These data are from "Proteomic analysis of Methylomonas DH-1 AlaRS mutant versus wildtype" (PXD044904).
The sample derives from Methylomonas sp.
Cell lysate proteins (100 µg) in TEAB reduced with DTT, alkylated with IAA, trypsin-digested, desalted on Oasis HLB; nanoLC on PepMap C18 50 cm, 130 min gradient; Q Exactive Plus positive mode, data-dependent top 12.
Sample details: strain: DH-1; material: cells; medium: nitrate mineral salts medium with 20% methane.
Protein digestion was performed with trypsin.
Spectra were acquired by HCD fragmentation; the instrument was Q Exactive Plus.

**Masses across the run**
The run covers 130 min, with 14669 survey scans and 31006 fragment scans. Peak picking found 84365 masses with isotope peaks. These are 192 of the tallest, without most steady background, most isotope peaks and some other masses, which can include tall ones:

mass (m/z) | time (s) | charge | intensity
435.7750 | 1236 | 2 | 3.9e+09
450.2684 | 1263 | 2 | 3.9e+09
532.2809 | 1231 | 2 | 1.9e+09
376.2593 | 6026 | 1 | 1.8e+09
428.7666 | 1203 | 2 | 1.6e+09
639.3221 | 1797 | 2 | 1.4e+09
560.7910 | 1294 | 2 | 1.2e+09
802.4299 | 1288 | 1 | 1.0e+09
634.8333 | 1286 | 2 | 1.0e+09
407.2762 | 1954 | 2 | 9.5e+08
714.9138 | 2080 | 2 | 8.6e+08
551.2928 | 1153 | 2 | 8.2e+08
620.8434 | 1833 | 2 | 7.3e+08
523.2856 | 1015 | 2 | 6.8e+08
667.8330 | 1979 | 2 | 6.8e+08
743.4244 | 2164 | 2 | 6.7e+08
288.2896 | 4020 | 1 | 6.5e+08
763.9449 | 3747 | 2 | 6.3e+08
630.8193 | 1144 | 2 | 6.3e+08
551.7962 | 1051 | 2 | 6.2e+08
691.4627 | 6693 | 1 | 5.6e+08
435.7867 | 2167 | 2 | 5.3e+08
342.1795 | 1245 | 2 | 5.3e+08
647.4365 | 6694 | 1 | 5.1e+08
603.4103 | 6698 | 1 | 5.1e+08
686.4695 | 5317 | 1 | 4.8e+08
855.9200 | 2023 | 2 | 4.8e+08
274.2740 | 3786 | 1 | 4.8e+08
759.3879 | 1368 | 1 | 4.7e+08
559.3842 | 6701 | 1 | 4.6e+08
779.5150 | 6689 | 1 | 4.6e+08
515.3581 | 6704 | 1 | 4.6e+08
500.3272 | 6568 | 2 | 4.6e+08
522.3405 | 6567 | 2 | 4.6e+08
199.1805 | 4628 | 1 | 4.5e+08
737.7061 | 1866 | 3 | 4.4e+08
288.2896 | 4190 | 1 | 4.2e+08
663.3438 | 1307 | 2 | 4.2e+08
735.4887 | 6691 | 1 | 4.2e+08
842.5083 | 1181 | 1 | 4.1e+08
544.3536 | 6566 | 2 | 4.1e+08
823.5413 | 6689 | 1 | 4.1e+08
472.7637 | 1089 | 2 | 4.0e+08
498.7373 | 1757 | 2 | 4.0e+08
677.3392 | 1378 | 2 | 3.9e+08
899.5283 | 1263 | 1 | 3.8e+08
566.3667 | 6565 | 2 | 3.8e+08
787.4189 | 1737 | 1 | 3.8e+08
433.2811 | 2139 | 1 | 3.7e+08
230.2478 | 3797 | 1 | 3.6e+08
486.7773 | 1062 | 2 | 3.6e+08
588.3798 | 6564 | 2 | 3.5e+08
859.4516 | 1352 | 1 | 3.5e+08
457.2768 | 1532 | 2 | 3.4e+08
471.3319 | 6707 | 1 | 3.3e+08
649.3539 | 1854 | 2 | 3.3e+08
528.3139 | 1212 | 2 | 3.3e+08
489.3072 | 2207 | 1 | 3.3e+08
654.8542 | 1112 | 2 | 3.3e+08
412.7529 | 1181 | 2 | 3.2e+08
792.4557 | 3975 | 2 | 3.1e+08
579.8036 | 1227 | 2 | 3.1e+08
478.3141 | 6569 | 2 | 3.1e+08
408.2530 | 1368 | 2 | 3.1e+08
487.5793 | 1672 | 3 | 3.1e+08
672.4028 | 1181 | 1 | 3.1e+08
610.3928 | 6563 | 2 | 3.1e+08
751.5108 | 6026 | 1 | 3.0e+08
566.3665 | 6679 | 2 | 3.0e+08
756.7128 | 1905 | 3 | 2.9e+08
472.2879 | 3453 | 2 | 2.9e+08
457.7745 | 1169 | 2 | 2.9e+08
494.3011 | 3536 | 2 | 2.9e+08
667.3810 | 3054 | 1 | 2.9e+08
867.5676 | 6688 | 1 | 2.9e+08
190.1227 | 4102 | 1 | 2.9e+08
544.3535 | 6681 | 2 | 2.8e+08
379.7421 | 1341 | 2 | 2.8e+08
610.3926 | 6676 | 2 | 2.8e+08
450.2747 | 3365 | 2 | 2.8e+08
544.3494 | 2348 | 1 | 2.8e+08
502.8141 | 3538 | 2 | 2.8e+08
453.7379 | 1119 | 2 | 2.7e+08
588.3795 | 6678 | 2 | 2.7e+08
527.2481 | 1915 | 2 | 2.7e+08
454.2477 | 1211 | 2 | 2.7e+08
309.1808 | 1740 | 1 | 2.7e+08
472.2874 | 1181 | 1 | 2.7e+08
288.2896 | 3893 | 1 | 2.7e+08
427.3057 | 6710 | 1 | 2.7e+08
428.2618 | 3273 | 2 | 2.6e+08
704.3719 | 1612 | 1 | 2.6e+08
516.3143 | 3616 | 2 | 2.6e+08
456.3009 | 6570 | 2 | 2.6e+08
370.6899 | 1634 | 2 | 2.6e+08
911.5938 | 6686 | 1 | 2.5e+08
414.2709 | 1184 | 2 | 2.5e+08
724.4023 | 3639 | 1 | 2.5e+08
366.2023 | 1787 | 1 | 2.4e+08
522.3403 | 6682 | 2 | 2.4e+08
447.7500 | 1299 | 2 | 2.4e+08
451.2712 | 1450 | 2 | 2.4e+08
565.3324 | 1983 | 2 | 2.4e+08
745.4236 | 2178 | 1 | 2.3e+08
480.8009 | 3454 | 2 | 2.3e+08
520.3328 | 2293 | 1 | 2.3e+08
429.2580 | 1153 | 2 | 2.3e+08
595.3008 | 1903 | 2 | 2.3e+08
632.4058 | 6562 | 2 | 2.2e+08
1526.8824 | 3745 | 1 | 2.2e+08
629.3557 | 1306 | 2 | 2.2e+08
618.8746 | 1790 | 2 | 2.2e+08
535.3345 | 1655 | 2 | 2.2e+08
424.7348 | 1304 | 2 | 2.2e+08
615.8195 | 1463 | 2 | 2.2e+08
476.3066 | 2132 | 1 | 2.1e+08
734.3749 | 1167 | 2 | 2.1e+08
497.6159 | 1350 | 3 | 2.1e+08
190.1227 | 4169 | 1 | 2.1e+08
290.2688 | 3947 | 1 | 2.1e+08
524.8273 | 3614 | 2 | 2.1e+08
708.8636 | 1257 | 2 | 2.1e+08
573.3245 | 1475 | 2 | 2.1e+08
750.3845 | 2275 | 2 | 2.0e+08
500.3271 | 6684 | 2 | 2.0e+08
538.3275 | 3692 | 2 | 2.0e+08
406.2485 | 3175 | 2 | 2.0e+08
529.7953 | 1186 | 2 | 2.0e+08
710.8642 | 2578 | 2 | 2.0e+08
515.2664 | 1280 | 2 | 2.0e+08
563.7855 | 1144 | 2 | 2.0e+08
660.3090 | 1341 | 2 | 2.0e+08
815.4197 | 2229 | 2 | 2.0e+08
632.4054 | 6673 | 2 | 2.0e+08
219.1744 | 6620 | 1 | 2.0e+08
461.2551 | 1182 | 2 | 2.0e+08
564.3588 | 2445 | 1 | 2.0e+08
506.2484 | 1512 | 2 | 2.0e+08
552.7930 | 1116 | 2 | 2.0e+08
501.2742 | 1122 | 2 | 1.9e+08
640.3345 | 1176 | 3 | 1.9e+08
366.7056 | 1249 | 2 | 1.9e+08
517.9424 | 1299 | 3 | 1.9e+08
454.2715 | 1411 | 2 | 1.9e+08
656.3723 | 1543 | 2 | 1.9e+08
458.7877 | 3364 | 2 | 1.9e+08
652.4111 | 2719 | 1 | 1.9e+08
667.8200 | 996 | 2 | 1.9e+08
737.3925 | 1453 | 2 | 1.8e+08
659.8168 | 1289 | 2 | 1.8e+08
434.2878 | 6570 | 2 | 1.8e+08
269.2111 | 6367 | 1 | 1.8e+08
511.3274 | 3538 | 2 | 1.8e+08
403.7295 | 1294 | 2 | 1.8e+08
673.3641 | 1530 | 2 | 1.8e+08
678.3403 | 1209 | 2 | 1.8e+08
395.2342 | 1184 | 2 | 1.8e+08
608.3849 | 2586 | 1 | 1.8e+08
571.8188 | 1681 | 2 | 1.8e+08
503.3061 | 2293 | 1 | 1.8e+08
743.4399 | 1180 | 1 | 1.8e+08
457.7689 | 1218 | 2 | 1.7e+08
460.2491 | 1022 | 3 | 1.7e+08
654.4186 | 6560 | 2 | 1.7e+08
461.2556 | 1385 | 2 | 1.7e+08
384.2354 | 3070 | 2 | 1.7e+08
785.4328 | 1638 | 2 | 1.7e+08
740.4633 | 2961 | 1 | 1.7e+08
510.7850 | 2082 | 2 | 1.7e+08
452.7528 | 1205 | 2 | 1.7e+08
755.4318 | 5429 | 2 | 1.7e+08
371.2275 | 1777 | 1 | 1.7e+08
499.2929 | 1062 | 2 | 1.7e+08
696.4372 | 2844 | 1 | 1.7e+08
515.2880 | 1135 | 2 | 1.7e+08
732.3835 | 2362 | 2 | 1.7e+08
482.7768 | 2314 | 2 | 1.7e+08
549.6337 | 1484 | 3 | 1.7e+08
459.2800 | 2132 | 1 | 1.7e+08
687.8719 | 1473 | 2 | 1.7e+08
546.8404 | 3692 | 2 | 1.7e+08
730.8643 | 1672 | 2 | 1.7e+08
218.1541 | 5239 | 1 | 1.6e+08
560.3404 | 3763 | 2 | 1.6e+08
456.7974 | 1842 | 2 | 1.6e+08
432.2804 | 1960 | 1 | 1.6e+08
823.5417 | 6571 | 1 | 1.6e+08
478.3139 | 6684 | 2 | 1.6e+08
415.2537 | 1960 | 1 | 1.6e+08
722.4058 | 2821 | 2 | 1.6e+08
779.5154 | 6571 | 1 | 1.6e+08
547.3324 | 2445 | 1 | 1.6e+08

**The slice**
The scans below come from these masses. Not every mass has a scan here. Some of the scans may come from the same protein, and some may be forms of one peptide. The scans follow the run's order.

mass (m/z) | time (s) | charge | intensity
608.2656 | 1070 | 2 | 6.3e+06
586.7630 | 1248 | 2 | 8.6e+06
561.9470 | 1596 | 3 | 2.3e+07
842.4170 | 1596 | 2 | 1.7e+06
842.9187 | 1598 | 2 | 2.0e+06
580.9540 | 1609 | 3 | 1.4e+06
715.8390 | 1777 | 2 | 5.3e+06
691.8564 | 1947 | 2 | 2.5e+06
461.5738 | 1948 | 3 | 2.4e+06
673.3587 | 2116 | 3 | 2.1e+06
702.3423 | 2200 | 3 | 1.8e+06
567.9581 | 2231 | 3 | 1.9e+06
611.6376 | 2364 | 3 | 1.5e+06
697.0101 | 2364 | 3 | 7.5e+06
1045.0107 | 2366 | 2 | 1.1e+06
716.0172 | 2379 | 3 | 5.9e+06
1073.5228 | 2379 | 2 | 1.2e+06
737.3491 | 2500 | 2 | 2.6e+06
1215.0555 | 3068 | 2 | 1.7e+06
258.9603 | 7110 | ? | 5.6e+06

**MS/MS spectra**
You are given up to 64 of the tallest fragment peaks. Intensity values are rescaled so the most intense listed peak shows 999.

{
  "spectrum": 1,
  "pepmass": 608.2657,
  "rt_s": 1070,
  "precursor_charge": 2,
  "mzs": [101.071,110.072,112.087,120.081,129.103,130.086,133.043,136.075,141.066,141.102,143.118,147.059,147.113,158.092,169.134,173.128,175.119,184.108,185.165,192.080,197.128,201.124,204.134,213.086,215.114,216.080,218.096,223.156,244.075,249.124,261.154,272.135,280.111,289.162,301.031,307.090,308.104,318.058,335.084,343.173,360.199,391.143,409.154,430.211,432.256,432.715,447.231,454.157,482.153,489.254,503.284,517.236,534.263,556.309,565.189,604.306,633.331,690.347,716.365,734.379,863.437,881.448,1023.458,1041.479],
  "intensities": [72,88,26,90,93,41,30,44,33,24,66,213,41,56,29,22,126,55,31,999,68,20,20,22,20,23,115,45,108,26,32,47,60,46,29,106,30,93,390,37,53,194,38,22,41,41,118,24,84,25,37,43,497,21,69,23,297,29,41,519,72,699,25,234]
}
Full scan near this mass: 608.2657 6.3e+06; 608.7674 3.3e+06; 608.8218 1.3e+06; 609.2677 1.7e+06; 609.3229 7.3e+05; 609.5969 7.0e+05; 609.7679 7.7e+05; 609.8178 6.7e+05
Leading candidate: (carb)-MC(cam)FTVSSAGGR 0.85 / other 0.15
From: Vitamin B12-dependent ribonucleotide reductase (A1356_12790, A0A291IHY7, Methylomonas koyamae)
What each peak is: 112.087 imm. R-NH3, 120.081 imm. F, 133.043 imm. C(cam), 147.059 a1+, 158.092 y1-NH3+, 173.128 internal-TV-CO, 175.119 y1+, 201.124 internal-TV, 215.114 y2-NH3+, 249.124 internal-FT, 272.135 y3-NH3+, 280.111 internal-C(cam)F-CO, 289.162 y3+, 307.090 a2+, 308.104 internal-C(cam)F, 335.084 b2+, 343.173 y4-NH3+, 360.199 y4+, 391.143 internal-C(cam)FT-H2O, 409.154 internal-C(cam)FT, 432.715 y9-NH3++, 447.231 y5+, 454.157 a3+, 482.153 b3+, 517.236 y6-NH3+, 534.263 y6+, 565.189 b4-H2O+, 633.331 y7+, 716.365 y8-H2O+, 734.379 y8+, 863.437 y9-H2O+, 881.448 y9+, 1041.479 y10+

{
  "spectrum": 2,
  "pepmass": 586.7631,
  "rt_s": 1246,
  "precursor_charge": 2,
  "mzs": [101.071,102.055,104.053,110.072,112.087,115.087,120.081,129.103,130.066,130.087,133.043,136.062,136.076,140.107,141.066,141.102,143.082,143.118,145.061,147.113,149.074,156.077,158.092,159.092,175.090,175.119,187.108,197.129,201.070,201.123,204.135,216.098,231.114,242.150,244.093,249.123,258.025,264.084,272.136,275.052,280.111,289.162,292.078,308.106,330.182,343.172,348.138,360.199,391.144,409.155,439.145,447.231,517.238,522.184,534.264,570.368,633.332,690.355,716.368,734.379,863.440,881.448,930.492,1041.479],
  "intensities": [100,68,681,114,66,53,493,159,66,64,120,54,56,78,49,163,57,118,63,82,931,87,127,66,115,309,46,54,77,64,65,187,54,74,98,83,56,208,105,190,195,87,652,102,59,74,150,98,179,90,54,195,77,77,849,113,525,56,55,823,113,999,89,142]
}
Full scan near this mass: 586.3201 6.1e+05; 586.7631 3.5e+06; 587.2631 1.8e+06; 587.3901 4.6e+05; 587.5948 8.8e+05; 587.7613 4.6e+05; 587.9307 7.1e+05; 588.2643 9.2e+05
Relative to scan 1, this peptide measures about 43.01 Da lighter. The peaks in common include scan 1's y3+, y4+, y5+, y6+, y7+, y8+, y9+ and y10+. Moved by the same mass: scan 1's b2+ to 292.078, b3+ to 439.145.
Leading candidate: MC(cam)FTVSSAGGR 0.99
From: Vitamin B12-dependent ribonucleotide reductase (A1356_12790, A0A291IHY7, Methylomonas koyamae)
What each peak is: 104.053 imm. M, 112.087 imm. R-NH3, 120.081 imm. F, 133.043 imm. C(cam), 158.092 y1-NH3+, 175.119 y1+, 187.108 internal-VS, 201.123 internal-TV, 216.098 internal-SAG, 231.114 internal-FT-H2O, 249.123 internal-FT, 264.084 a2+, 272.136 y3-NH3+, 280.111 internal-C(cam)F-CO, 289.162 y3+, 292.078 b2+, 308.106 internal-C(cam)F, 343.172 y4-NH3+, 360.199 y4+, 391.144 internal-C(cam)FT-H2O, 409.155 internal-C(cam)FT, 439.145 b3+, 447.231 y5+, 517.238 y6-NH3+, 522.184 b4-H2O+, 534.264 y6+, 633.332 y7+, 716.368 y8-H2O+, 734.379 y8+, 863.440 y9-H2O+, 881.448 y9+, 1041.479 y10+

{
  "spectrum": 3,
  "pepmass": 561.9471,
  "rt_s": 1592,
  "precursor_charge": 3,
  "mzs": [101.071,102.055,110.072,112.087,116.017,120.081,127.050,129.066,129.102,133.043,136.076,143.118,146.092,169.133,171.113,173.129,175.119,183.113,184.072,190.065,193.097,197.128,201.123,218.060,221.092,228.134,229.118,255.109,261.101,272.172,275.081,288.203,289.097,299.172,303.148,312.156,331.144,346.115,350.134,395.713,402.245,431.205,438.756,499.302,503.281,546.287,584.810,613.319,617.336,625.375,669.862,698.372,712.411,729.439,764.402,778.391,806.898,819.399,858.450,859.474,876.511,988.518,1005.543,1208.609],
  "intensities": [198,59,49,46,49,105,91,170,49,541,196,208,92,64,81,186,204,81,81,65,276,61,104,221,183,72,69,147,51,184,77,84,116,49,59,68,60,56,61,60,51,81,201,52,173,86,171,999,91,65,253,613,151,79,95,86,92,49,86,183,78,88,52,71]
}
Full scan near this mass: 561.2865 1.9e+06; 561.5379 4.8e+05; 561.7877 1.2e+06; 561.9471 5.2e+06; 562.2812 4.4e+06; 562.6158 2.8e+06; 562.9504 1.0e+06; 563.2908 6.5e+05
Leading candidate: AGC(cam)GIGYEFSTLRPR 0.99
From: Vitamin B12-dependent ribonucleotide reductase (A1356_12790, A0A291IHY7, Methylomonas koyamae)
What each peak is: 101.071 a2+, 102.055 imm. E, 112.087 imm. R-NH3, 120.081 imm. F, 129.066 b2+, 133.043 imm. C(cam), 136.076 imm. Y, 143.118 internal-GI-CO, 171.113 internal-GI, 175.119 y1+, 190.065 internal-GC(cam)-CO, 193.097 internal-GY-CO, 218.060 internal-GC(cam), 221.092 internal-GY, 228.134 internal-GIG, 261.101 a3+, 272.172 y2+, 275.081 internal-GC(cam)G, 289.097 b3+, 331.144 internal-C(cam)GI, 346.115 b4+, 350.134 internal-GYE, 438.756 y7++, 503.281 y8++, 584.810 y9++, 613.319 y10++, 625.375 y5-NH3+, 669.862 y11++, 698.372 y12++, 712.411 y6-NH3+, 729.439 y6+, 778.391 y13++, 806.898 y14++, 859.474 y7-NH3+, 876.511 y7+, 988.518 y8-NH3+, 1005.543 y8+, 1208.609 y10-NH3+

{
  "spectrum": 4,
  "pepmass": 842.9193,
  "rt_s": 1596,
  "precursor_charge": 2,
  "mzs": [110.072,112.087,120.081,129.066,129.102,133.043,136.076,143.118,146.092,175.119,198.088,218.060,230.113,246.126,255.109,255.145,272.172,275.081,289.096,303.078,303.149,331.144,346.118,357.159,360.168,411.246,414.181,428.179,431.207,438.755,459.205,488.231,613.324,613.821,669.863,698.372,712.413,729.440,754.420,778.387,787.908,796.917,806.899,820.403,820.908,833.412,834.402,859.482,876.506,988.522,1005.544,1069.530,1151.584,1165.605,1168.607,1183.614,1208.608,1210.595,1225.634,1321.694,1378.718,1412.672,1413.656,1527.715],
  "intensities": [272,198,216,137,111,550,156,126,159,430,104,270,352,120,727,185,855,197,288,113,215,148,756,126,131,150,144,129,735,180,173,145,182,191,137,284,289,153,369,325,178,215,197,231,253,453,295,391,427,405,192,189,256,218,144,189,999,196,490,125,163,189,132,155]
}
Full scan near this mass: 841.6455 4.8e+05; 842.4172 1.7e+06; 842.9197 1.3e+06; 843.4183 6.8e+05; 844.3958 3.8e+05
Leading candidate: AGC(cam)GIGYEFSTLRPR as its M+1 isotope 0.99
From: Vitamin B12-dependent ribonucleotide reductase (A1356_12790, A0A291IHY7, Methylomonas koyamae)
What each peak is: 112.087 imm. R-NH3, 120.081 imm. F, 129.066 b2+, 133.043 imm. C(cam), 136.076 imm. Y, 175.119 y1+, 218.060 internal-GC(cam), 255.145 y2-NH3+, 272.172 y2+, 275.081 internal-GC(cam)G, 289.096 b3+, 331.144 internal-C(cam)GI, 346.118 b4+, 411.246 y3-NH3+, 431.207 a5+, 438.755 y7++, 459.205 b5+, 613.324 y10++, 613.821 y10++ isotope, 669.863 y11++, 698.372 y12++, 712.413 y6-NH3+, 729.440 y6+, 778.387 y13++, 806.899 y14++, 833.412 p-H2O++, 859.482 y7-NH3+, 876.506 y7+, 988.522 y8-NH3+, 1005.544 y8+, 1151.584 y9-NH3+, 1168.607 y9+, 1208.608 y10-NH3+, 1225.634 y10+, 1321.694 y11-NH3+, 1378.718 y12-NH3+, 1412.672 b13+

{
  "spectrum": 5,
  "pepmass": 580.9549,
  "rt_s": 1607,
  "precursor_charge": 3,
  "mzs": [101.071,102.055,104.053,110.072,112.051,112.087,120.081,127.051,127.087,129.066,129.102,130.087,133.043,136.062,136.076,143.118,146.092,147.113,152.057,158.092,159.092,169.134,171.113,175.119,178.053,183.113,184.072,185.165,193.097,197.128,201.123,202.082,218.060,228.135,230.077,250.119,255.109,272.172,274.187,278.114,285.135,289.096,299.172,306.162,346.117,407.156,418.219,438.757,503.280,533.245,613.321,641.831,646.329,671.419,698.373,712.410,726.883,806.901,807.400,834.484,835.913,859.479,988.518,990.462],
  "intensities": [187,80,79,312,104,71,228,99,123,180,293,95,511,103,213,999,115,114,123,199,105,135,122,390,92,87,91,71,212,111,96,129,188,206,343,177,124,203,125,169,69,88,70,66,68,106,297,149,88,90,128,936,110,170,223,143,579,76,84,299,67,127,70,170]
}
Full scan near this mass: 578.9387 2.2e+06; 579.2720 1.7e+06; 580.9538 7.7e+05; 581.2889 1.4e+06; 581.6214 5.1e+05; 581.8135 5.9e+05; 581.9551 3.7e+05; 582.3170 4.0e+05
Leading candidate: AGC(cam)GIGYE(cam)FSTLRPR 0.40 / other 0.60
From: Vitamin B12-dependent ribonucleotide reductase (A1356_12790, A0A291IHY7, Methylomonas koyamae), if the peptide is right
What each peak is: 101.071 a2+, 112.087 imm. R-NH3, 120.081 imm. F, 129.066 b2+, 133.043 imm. C(cam), 136.076 imm. Y, 158.092 y1-NH3+, 175.119 y1+, 228.135 internal-GIG, 272.172 y2+, 289.096 b3+, 346.117 b4+, 407.156 internal-GYE(cam), 438.757 y7++, 613.321 y9++, 641.831 y10++, 698.373 y11++, 712.410 y6-NH3+, 726.883 y12++, 806.901 y13++, 807.400 y13++ isotope, 859.479 y7-NH3+

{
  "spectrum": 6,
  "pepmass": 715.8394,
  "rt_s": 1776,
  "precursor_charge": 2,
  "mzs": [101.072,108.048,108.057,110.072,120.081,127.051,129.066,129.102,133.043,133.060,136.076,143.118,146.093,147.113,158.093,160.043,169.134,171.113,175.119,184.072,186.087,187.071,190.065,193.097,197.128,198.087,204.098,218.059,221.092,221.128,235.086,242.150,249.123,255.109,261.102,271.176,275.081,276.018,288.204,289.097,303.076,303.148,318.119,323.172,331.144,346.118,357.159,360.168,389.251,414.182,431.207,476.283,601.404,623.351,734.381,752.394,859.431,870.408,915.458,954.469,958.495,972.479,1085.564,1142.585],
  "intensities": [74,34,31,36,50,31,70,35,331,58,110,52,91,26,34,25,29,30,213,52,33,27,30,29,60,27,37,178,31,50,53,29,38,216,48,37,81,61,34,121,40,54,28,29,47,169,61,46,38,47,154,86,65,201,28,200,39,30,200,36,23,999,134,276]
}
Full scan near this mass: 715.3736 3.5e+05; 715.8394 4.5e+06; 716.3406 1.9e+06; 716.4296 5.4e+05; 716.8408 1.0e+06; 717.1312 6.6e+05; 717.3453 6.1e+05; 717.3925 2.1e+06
Compared with scan 3, this peptide measures about 253.16 Da lighter. Recurring here: that scan's b2+, b3+, b4+ and y1+. Shifted by that mass: scan 3's y6+ to 476.283 (y4+ here), y7+ to 623.351 (y5+ here), y8+ to 752.394 (y6+ here).
Leading candidate: AGC(cam)GIGYEFSTLR 0.99
From: Vitamin B12-dependent ribonucleotide reductase (A1356_12790, A0A291IHY7, Methylomonas koyamae)
What each peak is: 101.072 a2+, 120.081 imm. F, 129.066 b2+, 133.043 imm. C(cam), 136.076 imm. Y, 143.118 internal-GI-CO, 158.093 y1-NH3+, 171.113 internal-GI, 175.119 y1+, 190.065 internal-GC(cam)-CO, 193.097 internal-GY-CO, 218.059 internal-GC(cam), 221.092 internal-GY, 261.102 a3+, 271.176 y2-NH3+, 275.081 internal-GC(cam)G, 288.204 y2+, 289.097 b3+, 331.144 internal-C(cam)GI, 346.118 b4+, 389.251 y3+, 476.283 y4+, 623.351 y5+, 734.381 y6-H2O+, 752.394 y6+, 915.458 y7+, 954.469 y8-H2O+, 972.479 y8+, 1085.564 y9+, 1142.585 y10+

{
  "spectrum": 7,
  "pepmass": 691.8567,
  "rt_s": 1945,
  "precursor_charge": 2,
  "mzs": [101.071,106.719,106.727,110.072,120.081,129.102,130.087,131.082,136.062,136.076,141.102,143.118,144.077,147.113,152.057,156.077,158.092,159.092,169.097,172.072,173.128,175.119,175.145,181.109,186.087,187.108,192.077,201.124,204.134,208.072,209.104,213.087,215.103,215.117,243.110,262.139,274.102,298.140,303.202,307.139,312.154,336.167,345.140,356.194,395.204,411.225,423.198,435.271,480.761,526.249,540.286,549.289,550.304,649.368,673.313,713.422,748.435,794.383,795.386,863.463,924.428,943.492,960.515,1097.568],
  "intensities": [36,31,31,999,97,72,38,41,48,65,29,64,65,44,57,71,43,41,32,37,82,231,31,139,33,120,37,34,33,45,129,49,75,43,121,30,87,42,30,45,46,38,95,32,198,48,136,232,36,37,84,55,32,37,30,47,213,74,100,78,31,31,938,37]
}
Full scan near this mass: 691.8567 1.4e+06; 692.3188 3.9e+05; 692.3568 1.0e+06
Leading candidate: DVAHPDVVDFIR 0.99
From: Vitamin B12-dependent ribonucleotide reductase (A1356_12790, A0A291IHY7, Methylomonas koyamae)
What each peak is: 110.072 imm. H, 120.081 imm. F, 158.092 y1-NH3+, 175.119 y1+, 181.109 internal-AH-CO, 187.108 a2+, 209.104 internal-AH, 213.087 internal-PD, 215.103 b2+, 312.154 internal-PDV, 395.204 a4+, 411.225 internal-PDVV, 423.198 b4+, 435.271 y3+, 480.761 y8++, 526.249 internal-PDVVD, 540.286 y9-H2O++, 549.289 y9++, 550.304 y4+, 649.368 y5+, 748.435 y6+, 863.463 y7+, 943.492 y8-NH3+, 960.515 y8+, 1097.568 y9+

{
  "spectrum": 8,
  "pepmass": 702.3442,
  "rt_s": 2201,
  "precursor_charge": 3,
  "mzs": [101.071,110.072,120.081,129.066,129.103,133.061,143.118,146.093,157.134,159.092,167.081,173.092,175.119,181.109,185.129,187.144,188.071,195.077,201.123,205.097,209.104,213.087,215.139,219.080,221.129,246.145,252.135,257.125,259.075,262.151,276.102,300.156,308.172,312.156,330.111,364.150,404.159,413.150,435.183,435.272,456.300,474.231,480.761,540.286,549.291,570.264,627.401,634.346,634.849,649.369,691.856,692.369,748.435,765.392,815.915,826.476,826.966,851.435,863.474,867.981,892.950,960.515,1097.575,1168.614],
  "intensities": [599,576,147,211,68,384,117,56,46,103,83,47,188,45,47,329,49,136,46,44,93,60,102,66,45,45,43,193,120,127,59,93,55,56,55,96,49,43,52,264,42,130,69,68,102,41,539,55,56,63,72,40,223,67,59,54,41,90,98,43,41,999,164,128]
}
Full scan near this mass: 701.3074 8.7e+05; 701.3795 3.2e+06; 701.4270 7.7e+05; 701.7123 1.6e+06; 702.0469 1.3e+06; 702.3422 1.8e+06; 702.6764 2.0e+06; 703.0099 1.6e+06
Relative to scan 7, the neutral mass is about 722.31 Da heavier. The peaks in common include that scan's y1+, y3+, y5+, y6+, y8+, y8++, y9+ and y9++.
Leading candidate: GAQM(ox)ATFDVAHPDVVDFIR 0.99
From: Vitamin B12-dependent ribonucleotide reductase (A1356_12790, A0A291IHY7, Methylomonas koyamae)
What each peak is: 101.071 a2+, 110.072 imm. H, 120.081 imm. F, 129.066 b2+, 173.092 internal-AT, 175.119 y1+, 181.109 internal-AH-CO, 209.104 internal-AH, 213.087 internal-PD, 219.080 internal-M(ox)A, 257.125 b3+, 276.102 internal-QM(ox), 308.172 internal-VAH, 312.156 internal-PDV, 364.150 internal-TFD, 404.159 b4+, 435.272 y3+, 480.761 y8++, 540.286 y9-H2O++, 549.291 y9++, 634.346 y11++, 634.849 y11++ isotope, 649.369 y5+, 691.856 y12++, 748.435 y6+, 765.392 y13++, 815.915 y14++, 851.435 y15++, 960.515 y8+, 1097.575 y9+, 1168.614 y10+

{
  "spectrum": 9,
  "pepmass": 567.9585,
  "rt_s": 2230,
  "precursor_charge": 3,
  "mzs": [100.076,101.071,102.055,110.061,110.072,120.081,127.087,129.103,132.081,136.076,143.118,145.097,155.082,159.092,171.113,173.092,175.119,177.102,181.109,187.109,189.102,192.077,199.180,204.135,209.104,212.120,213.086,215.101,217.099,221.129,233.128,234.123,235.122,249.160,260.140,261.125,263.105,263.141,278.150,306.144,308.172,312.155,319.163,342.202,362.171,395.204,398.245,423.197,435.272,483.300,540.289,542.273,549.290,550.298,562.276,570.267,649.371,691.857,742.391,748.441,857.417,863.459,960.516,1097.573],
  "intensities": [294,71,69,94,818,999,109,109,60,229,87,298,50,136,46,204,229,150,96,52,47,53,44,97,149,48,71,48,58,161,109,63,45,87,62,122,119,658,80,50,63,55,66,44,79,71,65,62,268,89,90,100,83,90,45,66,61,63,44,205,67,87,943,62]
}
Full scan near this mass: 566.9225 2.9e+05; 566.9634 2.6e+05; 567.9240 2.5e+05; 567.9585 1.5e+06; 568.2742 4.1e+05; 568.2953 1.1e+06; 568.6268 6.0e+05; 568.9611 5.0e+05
Against scan 7, the neutral mass is about 319.15 Da heavier. The peaks in common include that scan's y3+, y4+, y5+, y6+, y7+, y8+, y9+ and y9++.
Leading candidate: ATFDVAHPDVVDFIR 0.99
From: Vitamin B12-dependent ribonucleotide reductase (A1356_12790, A0A291IHY7, Methylomonas koyamae)
What each peak is: 110.072 imm. H, 120.081 imm. F, 143.118 internal-VA-CO, 145.097 a2+, 155.082 b2-H2O+, 171.113 internal-VA, 173.092 b2+, 175.119 y1+, 181.109 internal-AH-CO, 187.109 internal-DV-CO, 209.104 internal-AH, 213.086 internal-PD, 215.101 internal-DV, 263.105 internal-FD, 308.172 internal-VAH, 312.155 internal-PDV, 362.171 internal-FDV, 423.197 internal-DVAH, 435.272 y3+, 540.289 y9-H2O++, 549.290 y9++, 550.298 y4+, 649.371 y5+, 691.857 y12++, 748.441 y6+, 863.459 y7+, 960.516 y8+, 1097.573 y9+

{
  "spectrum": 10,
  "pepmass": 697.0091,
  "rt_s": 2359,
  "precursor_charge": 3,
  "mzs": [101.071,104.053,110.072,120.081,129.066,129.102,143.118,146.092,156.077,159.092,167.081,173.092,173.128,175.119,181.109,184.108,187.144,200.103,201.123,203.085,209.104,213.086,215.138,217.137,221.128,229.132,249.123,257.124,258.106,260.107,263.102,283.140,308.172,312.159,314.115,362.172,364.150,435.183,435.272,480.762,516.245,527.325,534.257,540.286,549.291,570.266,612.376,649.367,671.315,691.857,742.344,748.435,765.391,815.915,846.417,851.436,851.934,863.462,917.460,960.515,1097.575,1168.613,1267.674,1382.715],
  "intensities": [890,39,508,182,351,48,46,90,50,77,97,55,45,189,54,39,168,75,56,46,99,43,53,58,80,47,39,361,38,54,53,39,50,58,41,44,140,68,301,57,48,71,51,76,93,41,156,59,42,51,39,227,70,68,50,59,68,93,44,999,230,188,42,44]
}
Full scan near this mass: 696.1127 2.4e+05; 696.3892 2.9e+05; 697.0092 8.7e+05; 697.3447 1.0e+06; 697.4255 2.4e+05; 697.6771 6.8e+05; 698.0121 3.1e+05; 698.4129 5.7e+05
Relative to scan 8, this peptide measures about 16.01 Da lighter. Recurring here: scan 8's y8++, y9+, y9++, y10+, y12++, y13++, y14++ and y15++.
Leading candidate: GAQMATFDVAHPDVVDFIR 0.99
From: Vitamin B12-dependent ribonucleotide reductase (A1356_12790, A0A291IHY7, Methylomonas koyamae)
What each peak is: 101.071 a2+, 104.053 imm. M, 110.072 imm. H, 120.081 imm. F, 129.066 b2+, 173.092 internal-AT, 175.119 y1+, 181.109 internal-AH-CO, 200.103 internal-AQ, 203.085 internal-MA, 209.104 internal-AH, 213.086 internal-PD, 221.128 internal-TF-CO, 229.132 a3+, 249.123 internal-TF, 257.124 b3+, 260.107 internal-QM, 263.102 internal-FD, 308.172 internal-VAH, 362.172 internal-FDV, 364.150 internal-TFD, 435.272 y3+, 480.762 y8++, 540.286 y9-H2O++, 549.291 y9++, 649.367 y5+, 691.857 y12++, 748.435 y6+, 765.391 y13++, 815.915 y14++, 851.436 y15++, 851.934 y15++ isotope, 863.462 y7+, 960.515 y8+, 1097.575 y9+, 1168.613 y10+, 1267.674 y11+, 1382.715 y12+

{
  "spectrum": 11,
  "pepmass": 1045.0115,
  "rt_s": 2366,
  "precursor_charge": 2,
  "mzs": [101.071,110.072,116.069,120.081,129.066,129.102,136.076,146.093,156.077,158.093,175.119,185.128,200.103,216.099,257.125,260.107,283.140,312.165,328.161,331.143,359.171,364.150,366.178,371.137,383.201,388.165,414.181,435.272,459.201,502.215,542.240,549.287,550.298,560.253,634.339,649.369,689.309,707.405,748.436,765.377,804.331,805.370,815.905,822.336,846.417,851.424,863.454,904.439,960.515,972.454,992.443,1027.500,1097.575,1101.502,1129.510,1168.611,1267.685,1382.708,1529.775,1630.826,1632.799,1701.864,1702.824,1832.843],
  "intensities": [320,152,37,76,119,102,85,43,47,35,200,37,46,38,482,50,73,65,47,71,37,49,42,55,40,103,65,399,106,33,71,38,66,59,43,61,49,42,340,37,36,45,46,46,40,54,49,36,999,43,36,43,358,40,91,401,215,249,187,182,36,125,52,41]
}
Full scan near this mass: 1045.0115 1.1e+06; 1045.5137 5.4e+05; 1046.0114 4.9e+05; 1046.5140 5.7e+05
The same neutral mass as scan 10, in a different charge state and at about the same time. Shared peaks include scan 10's y7+, y8+, y9+, y9++, y10+, y11+, y12+ and y15++.
Leading candidate: GAQMATFDVAHPDVVDFIR 0.99
From: Vitamin B12-dependent ribonucleotide reductase (A1356_12790, A0A291IHY7, Methylomonas koyamae)
What each peak is: 101.071 a2+, 110.072 imm. H, 120.081 imm. F, 129.066 b2+, 158.093 y1-NH3+, 175.119 y1+, 200.103 internal-AQ, 257.125 b3+, 260.107 internal-QM, 331.143 internal-AQM, 364.150 internal-TFD, 371.137 b4-NH3+, 388.165 b4+, 435.272 y3+, 459.201 b5+, 542.240 b6-H2O+, 549.287 y9++, 550.298 y4+, 560.253 b6+, 634.339 y11++, 649.369 y5+, 689.309 b7-H2O+, 748.436 y6+, 804.331 b8-H2O+, 822.336 b8+, 851.424 y15++, 863.454 y7+, 960.515 y8+, 992.443 b10+, 1097.575 y9+, 1129.510 b11+, 1168.611 y10+, 1267.685 y11+, 1382.708 y12+, 1529.775 y13+, 1630.826 y14+, 1701.864 y15+

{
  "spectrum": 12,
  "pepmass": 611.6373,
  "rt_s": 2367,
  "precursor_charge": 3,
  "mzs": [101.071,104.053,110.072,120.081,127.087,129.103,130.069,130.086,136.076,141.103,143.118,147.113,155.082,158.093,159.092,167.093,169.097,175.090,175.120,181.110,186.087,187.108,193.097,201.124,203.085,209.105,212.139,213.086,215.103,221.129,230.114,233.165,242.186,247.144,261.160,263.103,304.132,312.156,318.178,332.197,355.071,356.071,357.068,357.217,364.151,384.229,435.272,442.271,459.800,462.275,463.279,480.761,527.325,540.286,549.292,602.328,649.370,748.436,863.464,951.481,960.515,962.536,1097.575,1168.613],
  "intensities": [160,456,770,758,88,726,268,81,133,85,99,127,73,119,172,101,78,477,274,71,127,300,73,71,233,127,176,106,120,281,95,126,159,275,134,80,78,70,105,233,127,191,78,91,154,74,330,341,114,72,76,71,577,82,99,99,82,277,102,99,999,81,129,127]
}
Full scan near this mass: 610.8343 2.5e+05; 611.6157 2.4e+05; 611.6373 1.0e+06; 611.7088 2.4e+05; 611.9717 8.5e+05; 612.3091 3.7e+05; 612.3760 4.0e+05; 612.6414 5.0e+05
Relative to scan 9, this peptide measures about 131.04 Da heavier. Shared peaks include that scan's y1+, y3+, y5+, y6+, y7+, y8+, y9+ and y9++. Moved by the same mass: scan 9's b2+ to 304.132 (b3+ here).
Leading candidate: MATFDVAHPDVVDFIR 0.99
From: Vitamin B12-dependent ribonucleotide reductase (A1356_12790, A0A291IHY7, Methylomonas koyamae)
What each peak is: 104.053 imm. M, 110.072 imm. H, 120.081 imm. F, 158.093 y1-NH3+, 175.090 a2+, 175.120 y1+, 181.110 internal-AH-CO, 187.108 internal-DV-CO, 203.085 b2+, 209.105 internal-AH, 213.086 internal-PD, 215.103 internal-DV, 233.165 internal-FI-CO, 261.160 internal-FI, 263.103 internal-FD, 304.132 b3+, 312.156 internal-PDV, 364.151 internal-TFD, 435.272 y3+, 480.761 y8++, 540.286 y9-H2O++, 549.292 y9++, 649.370 y5+, 748.436 y6+, 863.464 y7+, 960.515 y8+, 1097.575 y9+, 1168.613 y10+

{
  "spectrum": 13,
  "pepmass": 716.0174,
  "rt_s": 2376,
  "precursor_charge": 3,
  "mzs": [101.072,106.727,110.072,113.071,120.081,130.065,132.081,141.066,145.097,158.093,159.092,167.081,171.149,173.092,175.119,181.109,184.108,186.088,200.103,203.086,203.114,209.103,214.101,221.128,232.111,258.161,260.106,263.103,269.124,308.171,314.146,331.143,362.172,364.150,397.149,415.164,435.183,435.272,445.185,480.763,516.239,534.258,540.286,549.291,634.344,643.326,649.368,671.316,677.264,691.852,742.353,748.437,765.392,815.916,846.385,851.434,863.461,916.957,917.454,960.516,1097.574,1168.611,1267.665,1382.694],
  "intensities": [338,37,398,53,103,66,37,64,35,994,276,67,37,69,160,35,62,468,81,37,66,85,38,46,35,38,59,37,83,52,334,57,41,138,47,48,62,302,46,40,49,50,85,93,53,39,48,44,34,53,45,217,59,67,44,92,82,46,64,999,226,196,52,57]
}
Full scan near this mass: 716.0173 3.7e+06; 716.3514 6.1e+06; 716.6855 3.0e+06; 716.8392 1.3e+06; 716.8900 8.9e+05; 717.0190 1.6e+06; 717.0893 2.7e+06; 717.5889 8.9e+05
Relative to scan 11, this peptide measures about 57.02 Da heavier. The peaks in common include that scan's y6+, y7+, y8+, y9+, y9++, y10+, y11++ and y15++. Shifted by that mass: scan 11's b2+ to 186.088, b3+ to 314.146, b4+ to 445.185.
Leading candidate: (cam)-GAQMATFDVAHPDVVDFIR 0.70 / other 0.30
From: Vitamin B12-dependent ribonucleotide reductase (A1356_12790, A0A291IHY7, Methylomonas koyamae), if the peptide is right
What each peak is: 101.072 imm. Q, 110.072 imm. H, 120.081 imm. F, 145.097 internal-AT-CO, 158.093 a2+, 173.092 internal-AT, 175.119 y1+, 181.109 internal-AH-CO, 186.088 b2+, 200.103 internal-AQ, 203.086 internal-MA, 209.103 internal-AH, 232.111 internal-QM-CO, 260.106 internal-QM, 263.103 internal-FD, 308.171 internal-VAH, 314.146 b3+, 331.143 internal-AQM, 362.172 internal-FDV, 364.150 internal-TFD, 435.272 y3+, 445.185 b4+, 480.763 y8++, 540.286 y9-H2O++, 549.291 y9++, 634.344 y11++, 649.368 y5+, 691.852 y12++, 748.437 y6+, 765.392 y13++, 815.916 y14++, 851.434 y15++, 863.461 y7+, 916.957 y16++, 917.454 y16++ isotope, 960.516 y8+, 1097.574 y9+, 1168.611 y10+

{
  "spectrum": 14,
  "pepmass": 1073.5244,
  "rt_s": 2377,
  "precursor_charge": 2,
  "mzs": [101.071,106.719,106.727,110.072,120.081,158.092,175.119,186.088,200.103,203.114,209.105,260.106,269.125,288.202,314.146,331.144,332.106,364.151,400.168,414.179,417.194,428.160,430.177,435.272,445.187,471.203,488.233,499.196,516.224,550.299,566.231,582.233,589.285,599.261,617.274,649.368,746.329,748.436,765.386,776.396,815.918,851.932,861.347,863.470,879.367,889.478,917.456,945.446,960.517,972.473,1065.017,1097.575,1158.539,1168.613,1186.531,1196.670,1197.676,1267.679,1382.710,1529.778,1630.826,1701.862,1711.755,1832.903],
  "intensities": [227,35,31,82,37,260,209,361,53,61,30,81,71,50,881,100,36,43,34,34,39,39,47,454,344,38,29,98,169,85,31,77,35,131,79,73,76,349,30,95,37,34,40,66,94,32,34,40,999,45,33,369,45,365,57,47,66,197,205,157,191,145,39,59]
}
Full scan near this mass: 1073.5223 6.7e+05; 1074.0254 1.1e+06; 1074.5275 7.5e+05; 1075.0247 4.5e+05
Relative to scan 11, the neutral mass is about 57.03 Da heavier. Shared peaks include that scan's y8+, y9+, y10+, y11+, y12+, y13+, y14+ and y15+. Moved by the same mass: scan 11's b2+ to 186.088, b3+ to 314.146, b4+ to 445.187, b5+ to 516.224, b6+ to 617.274.
Leading candidate: (cam)-GAQMATFDVAHPDVVDFIR 0.70 / other 0.30
From: Vitamin B12-dependent ribonucleotide reductase (A1356_12790, A0A291IHY7, Methylomonas koyamae), if the peptide is right
What each peak is: 101.071 imm. Q, 110.072 imm. H, 120.081 imm. F, 158.092 a2+, 175.119 y1+, 186.088 b2+, 200.103 internal-AQ, 209.105 internal-AH, 260.106 internal-QM, 288.202 y2+, 314.146 b3+, 331.144 internal-AQM, 364.151 internal-TFD, 417.194 a4+, 428.160 b4-NH3+, 435.272 y3+, 445.187 b4+, 488.233 a5+, 499.196 b5-NH3+, 516.224 b5+, 550.299 y4+, 599.261 b6-H2O+, 617.274 b6+, 649.368 y5+, 746.329 b7-H2O+, 748.436 y6+, 765.386 y13++, 815.918 y14++, 863.470 y7+, 879.367 b8+, 960.517 y8+, 972.473 y17-NH3++, 1065.017 p-NH3++, 1097.575 y9+, 1158.539 a11+, 1168.613 y10+, 1186.531 b11+, 1267.679 y11+, 1382.710 y12+, 1529.778 y13+, 1630.826 y14+, 1701.862 y15+, 1832.903 y16+

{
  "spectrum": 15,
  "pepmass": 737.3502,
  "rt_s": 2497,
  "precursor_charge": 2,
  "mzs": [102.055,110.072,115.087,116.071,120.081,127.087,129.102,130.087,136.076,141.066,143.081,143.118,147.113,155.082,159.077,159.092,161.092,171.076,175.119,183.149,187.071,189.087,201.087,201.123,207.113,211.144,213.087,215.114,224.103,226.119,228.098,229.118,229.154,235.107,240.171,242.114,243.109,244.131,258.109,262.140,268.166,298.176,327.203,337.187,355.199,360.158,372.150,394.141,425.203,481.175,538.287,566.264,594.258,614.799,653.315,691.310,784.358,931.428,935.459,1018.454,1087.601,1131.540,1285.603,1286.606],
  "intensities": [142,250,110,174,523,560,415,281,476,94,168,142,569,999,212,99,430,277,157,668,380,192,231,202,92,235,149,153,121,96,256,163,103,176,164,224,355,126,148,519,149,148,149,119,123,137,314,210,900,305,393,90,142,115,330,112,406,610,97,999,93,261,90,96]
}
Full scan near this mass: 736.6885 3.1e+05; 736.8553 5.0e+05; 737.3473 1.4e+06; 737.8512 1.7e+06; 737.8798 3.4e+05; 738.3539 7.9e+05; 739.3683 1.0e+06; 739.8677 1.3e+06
Leading candidate: TSGPLSFMDIYDK 0.99
From: Vitamin B12-dependent ribonucleotide reductase (A1356_12790, A0A291IHY7, Methylomonas koyamae)
What each peak is: 120.081 imm. F, 127.087 internal-GP-CO, 129.102 y1-H2O+, 130.087 y1-NH3+, 136.076 imm. Y, 147.113 y1+, 155.082 internal-GP, 161.092 a2+, 171.076 b2-H2O+, 183.149 internal-PL-CO, 189.087 b2+, 201.123 internal-LS, 207.113 internal-SF-CO, 211.144 internal-PL, 224.103 internal-SGP-H2O, 228.098 b3-H2O+, 229.118 internal-DI, 235.107 internal-SF, 242.114 internal-SGP, 244.131 y2-H2O+, 262.140 y2+, 268.166 internal-GPL, 298.176 internal-PLS, 355.199 internal-SGPL, 360.158 internal-MDI, 394.141 internal-FMD, 425.203 y3+, 481.175 internal-SFMD, 538.287 y4+, 614.799 y10++, 653.315 y5+, 691.310 internal-PLSFMD, 784.358 y6+, 931.428 y7+, 1018.454 y8+, 1131.540 y9+, 1285.603 y11+, 1286.606 y11+ isotope

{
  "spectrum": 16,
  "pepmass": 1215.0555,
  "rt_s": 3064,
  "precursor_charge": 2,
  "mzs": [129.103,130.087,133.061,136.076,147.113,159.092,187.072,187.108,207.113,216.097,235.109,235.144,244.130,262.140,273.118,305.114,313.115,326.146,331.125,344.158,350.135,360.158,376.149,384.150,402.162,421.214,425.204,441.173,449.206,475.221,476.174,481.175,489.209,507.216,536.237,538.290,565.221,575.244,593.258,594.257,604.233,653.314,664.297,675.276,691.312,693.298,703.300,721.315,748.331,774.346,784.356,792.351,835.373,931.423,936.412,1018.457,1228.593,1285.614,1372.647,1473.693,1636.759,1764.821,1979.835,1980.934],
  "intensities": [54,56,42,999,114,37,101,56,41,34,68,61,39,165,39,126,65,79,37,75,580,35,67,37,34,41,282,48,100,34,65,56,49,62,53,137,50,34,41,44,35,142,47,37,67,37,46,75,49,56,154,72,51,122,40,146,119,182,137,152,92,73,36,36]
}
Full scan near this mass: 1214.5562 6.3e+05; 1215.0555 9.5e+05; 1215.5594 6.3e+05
Leading candidate: DAYVSGAGAYTSGPLSFMDIYDK as its M+1 isotope 0.99
From: Vitamin B12-dependent ribonucleotide reductase (A1356_12790, A0A291IHY7, Methylomonas koyamae)
What each peak is: 129.103 y1-H2O+, 130.087 y1-NH3+, 136.076 imm. Y, 147.113 y1+, 187.072 b2+, 187.108 internal-VS, 207.113 internal-AY-CO, 216.097 internal-SGA, 235.109 internal-AY, 244.130 y2-H2O+, 262.140 y2+, 273.118 internal-SGAG, 350.135 b3+, 360.158 internal-MDI, 425.204 y3+, 449.206 b4+, 481.175 internal-SFMD, 536.237 b5+, 538.290 y4+, 575.244 b6-H2O+, 593.258 b6+, 594.257 b6+ isotope, 653.314 y5+, 664.297 b7+, 691.312 internal-PLSFMD, 703.300 b8-H2O+, 721.315 b8+, 774.346 b9-H2O+, 784.356 y6+, 792.351 b9+, 931.423 y7+, 1018.457 y8+, 1228.593 y10+, 1285.614 y11+, 1372.647 y12+, 1473.693 y13+, 1636.759 y14+, 1764.821 y16+

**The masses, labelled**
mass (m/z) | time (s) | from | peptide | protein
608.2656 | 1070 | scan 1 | (carb)-MC(cam)FTVSSAGGR | Vitamin B12-dependent ribonucleotide reductase (A0A291IHY7)
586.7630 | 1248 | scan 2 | MC(cam)FTVSSAGGR | Vitamin B12-dependent ribonucleotide reductase (A0A291IHY7)
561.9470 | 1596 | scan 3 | AGC(cam)GIGYEFSTLRPR | Vitamin B12-dependent ribonucleotide reductase (A0A291IHY7)
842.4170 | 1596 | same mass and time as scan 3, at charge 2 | AGC(cam)GIGYEFSTLRPR | Vitamin B12-dependent ribonucleotide reductase (A0A291IHY7)
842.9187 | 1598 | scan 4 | AGC(cam)GIGYEFSTLRPR as its M+1 isotope | Vitamin B12-dependent ribonucleotide reductase (A0A291IHY7)
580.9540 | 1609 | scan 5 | AGC(cam)GIGYE(cam)FSTLRPR (only a guess) | Vitamin B12-dependent ribonucleotide reductase (A0A291IHY7), if the peptide is right
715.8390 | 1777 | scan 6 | AGC(cam)GIGYEFSTLR | Vitamin B12-dependent ribonucleotide reductase (A0A291IHY7)
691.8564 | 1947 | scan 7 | DVAHPDVVDFIR | Vitamin B12-dependent ribonucleotide reductase (A0A291IHY7)
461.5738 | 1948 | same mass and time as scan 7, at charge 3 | DVAHPDVVDFIR | Vitamin B12-dependent ribonucleotide reductase (A0A291IHY7)
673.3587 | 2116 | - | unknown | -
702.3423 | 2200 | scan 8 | GAQM(ox)ATFDVAHPDVVDFIR | Vitamin B12-dependent ribonucleotide reductase (A0A291IHY7)
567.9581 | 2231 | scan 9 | ATFDVAHPDVVDFIR | Vitamin B12-dependent ribonucleotide reductase (A0A291IHY7)
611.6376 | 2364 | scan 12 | MATFDVAHPDVVDFIR | Vitamin B12-dependent ribonucleotide reductase (A0A291IHY7)
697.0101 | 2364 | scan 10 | GAQMATFDVAHPDVVDFIR | Vitamin B12-dependent ribonucleotide reductase (A0A291IHY7)
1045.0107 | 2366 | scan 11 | GAQMATFDVAHPDVVDFIR | Vitamin B12-dependent ribonucleotide reductase (A0A291IHY7)
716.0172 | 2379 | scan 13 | (cam)-GAQMATFDVAHPDVVDFIR (uncertain) | Vitamin B12-dependent ribonucleotide reductase (A0A291IHY7), if the peptide is right
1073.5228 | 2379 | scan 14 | (cam)-GAQMATFDVAHPDVVDFIR (uncertain) | Vitamin B12-dependent ribonucleotide reductase (A0A291IHY7), if the peptide is right
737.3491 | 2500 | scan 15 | TSGPLSFMDIYDK | Vitamin B12-dependent ribonucleotide reductase (A0A291IHY7)
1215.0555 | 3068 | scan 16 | DAYVSGAGAYTSGPLSFMDIYDK as its M+1 isotope | Vitamin B12-dependent ribonucleotide reductase (A0A291IHY7)
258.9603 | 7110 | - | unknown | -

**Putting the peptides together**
- Scans 1, 2, 3, 4, 6, 7, 8, 9, 10, 11, 12, 15 and 16: 9 peptides of Vitamin B12-dependent ribonucleotide reductase (A1356_12790, A0A291IHY7, Methylomonas koyamae). These scans cover residues 129-177 and 179-197 of its 716 residues. Scans 5, 13 and 14 may belong here too.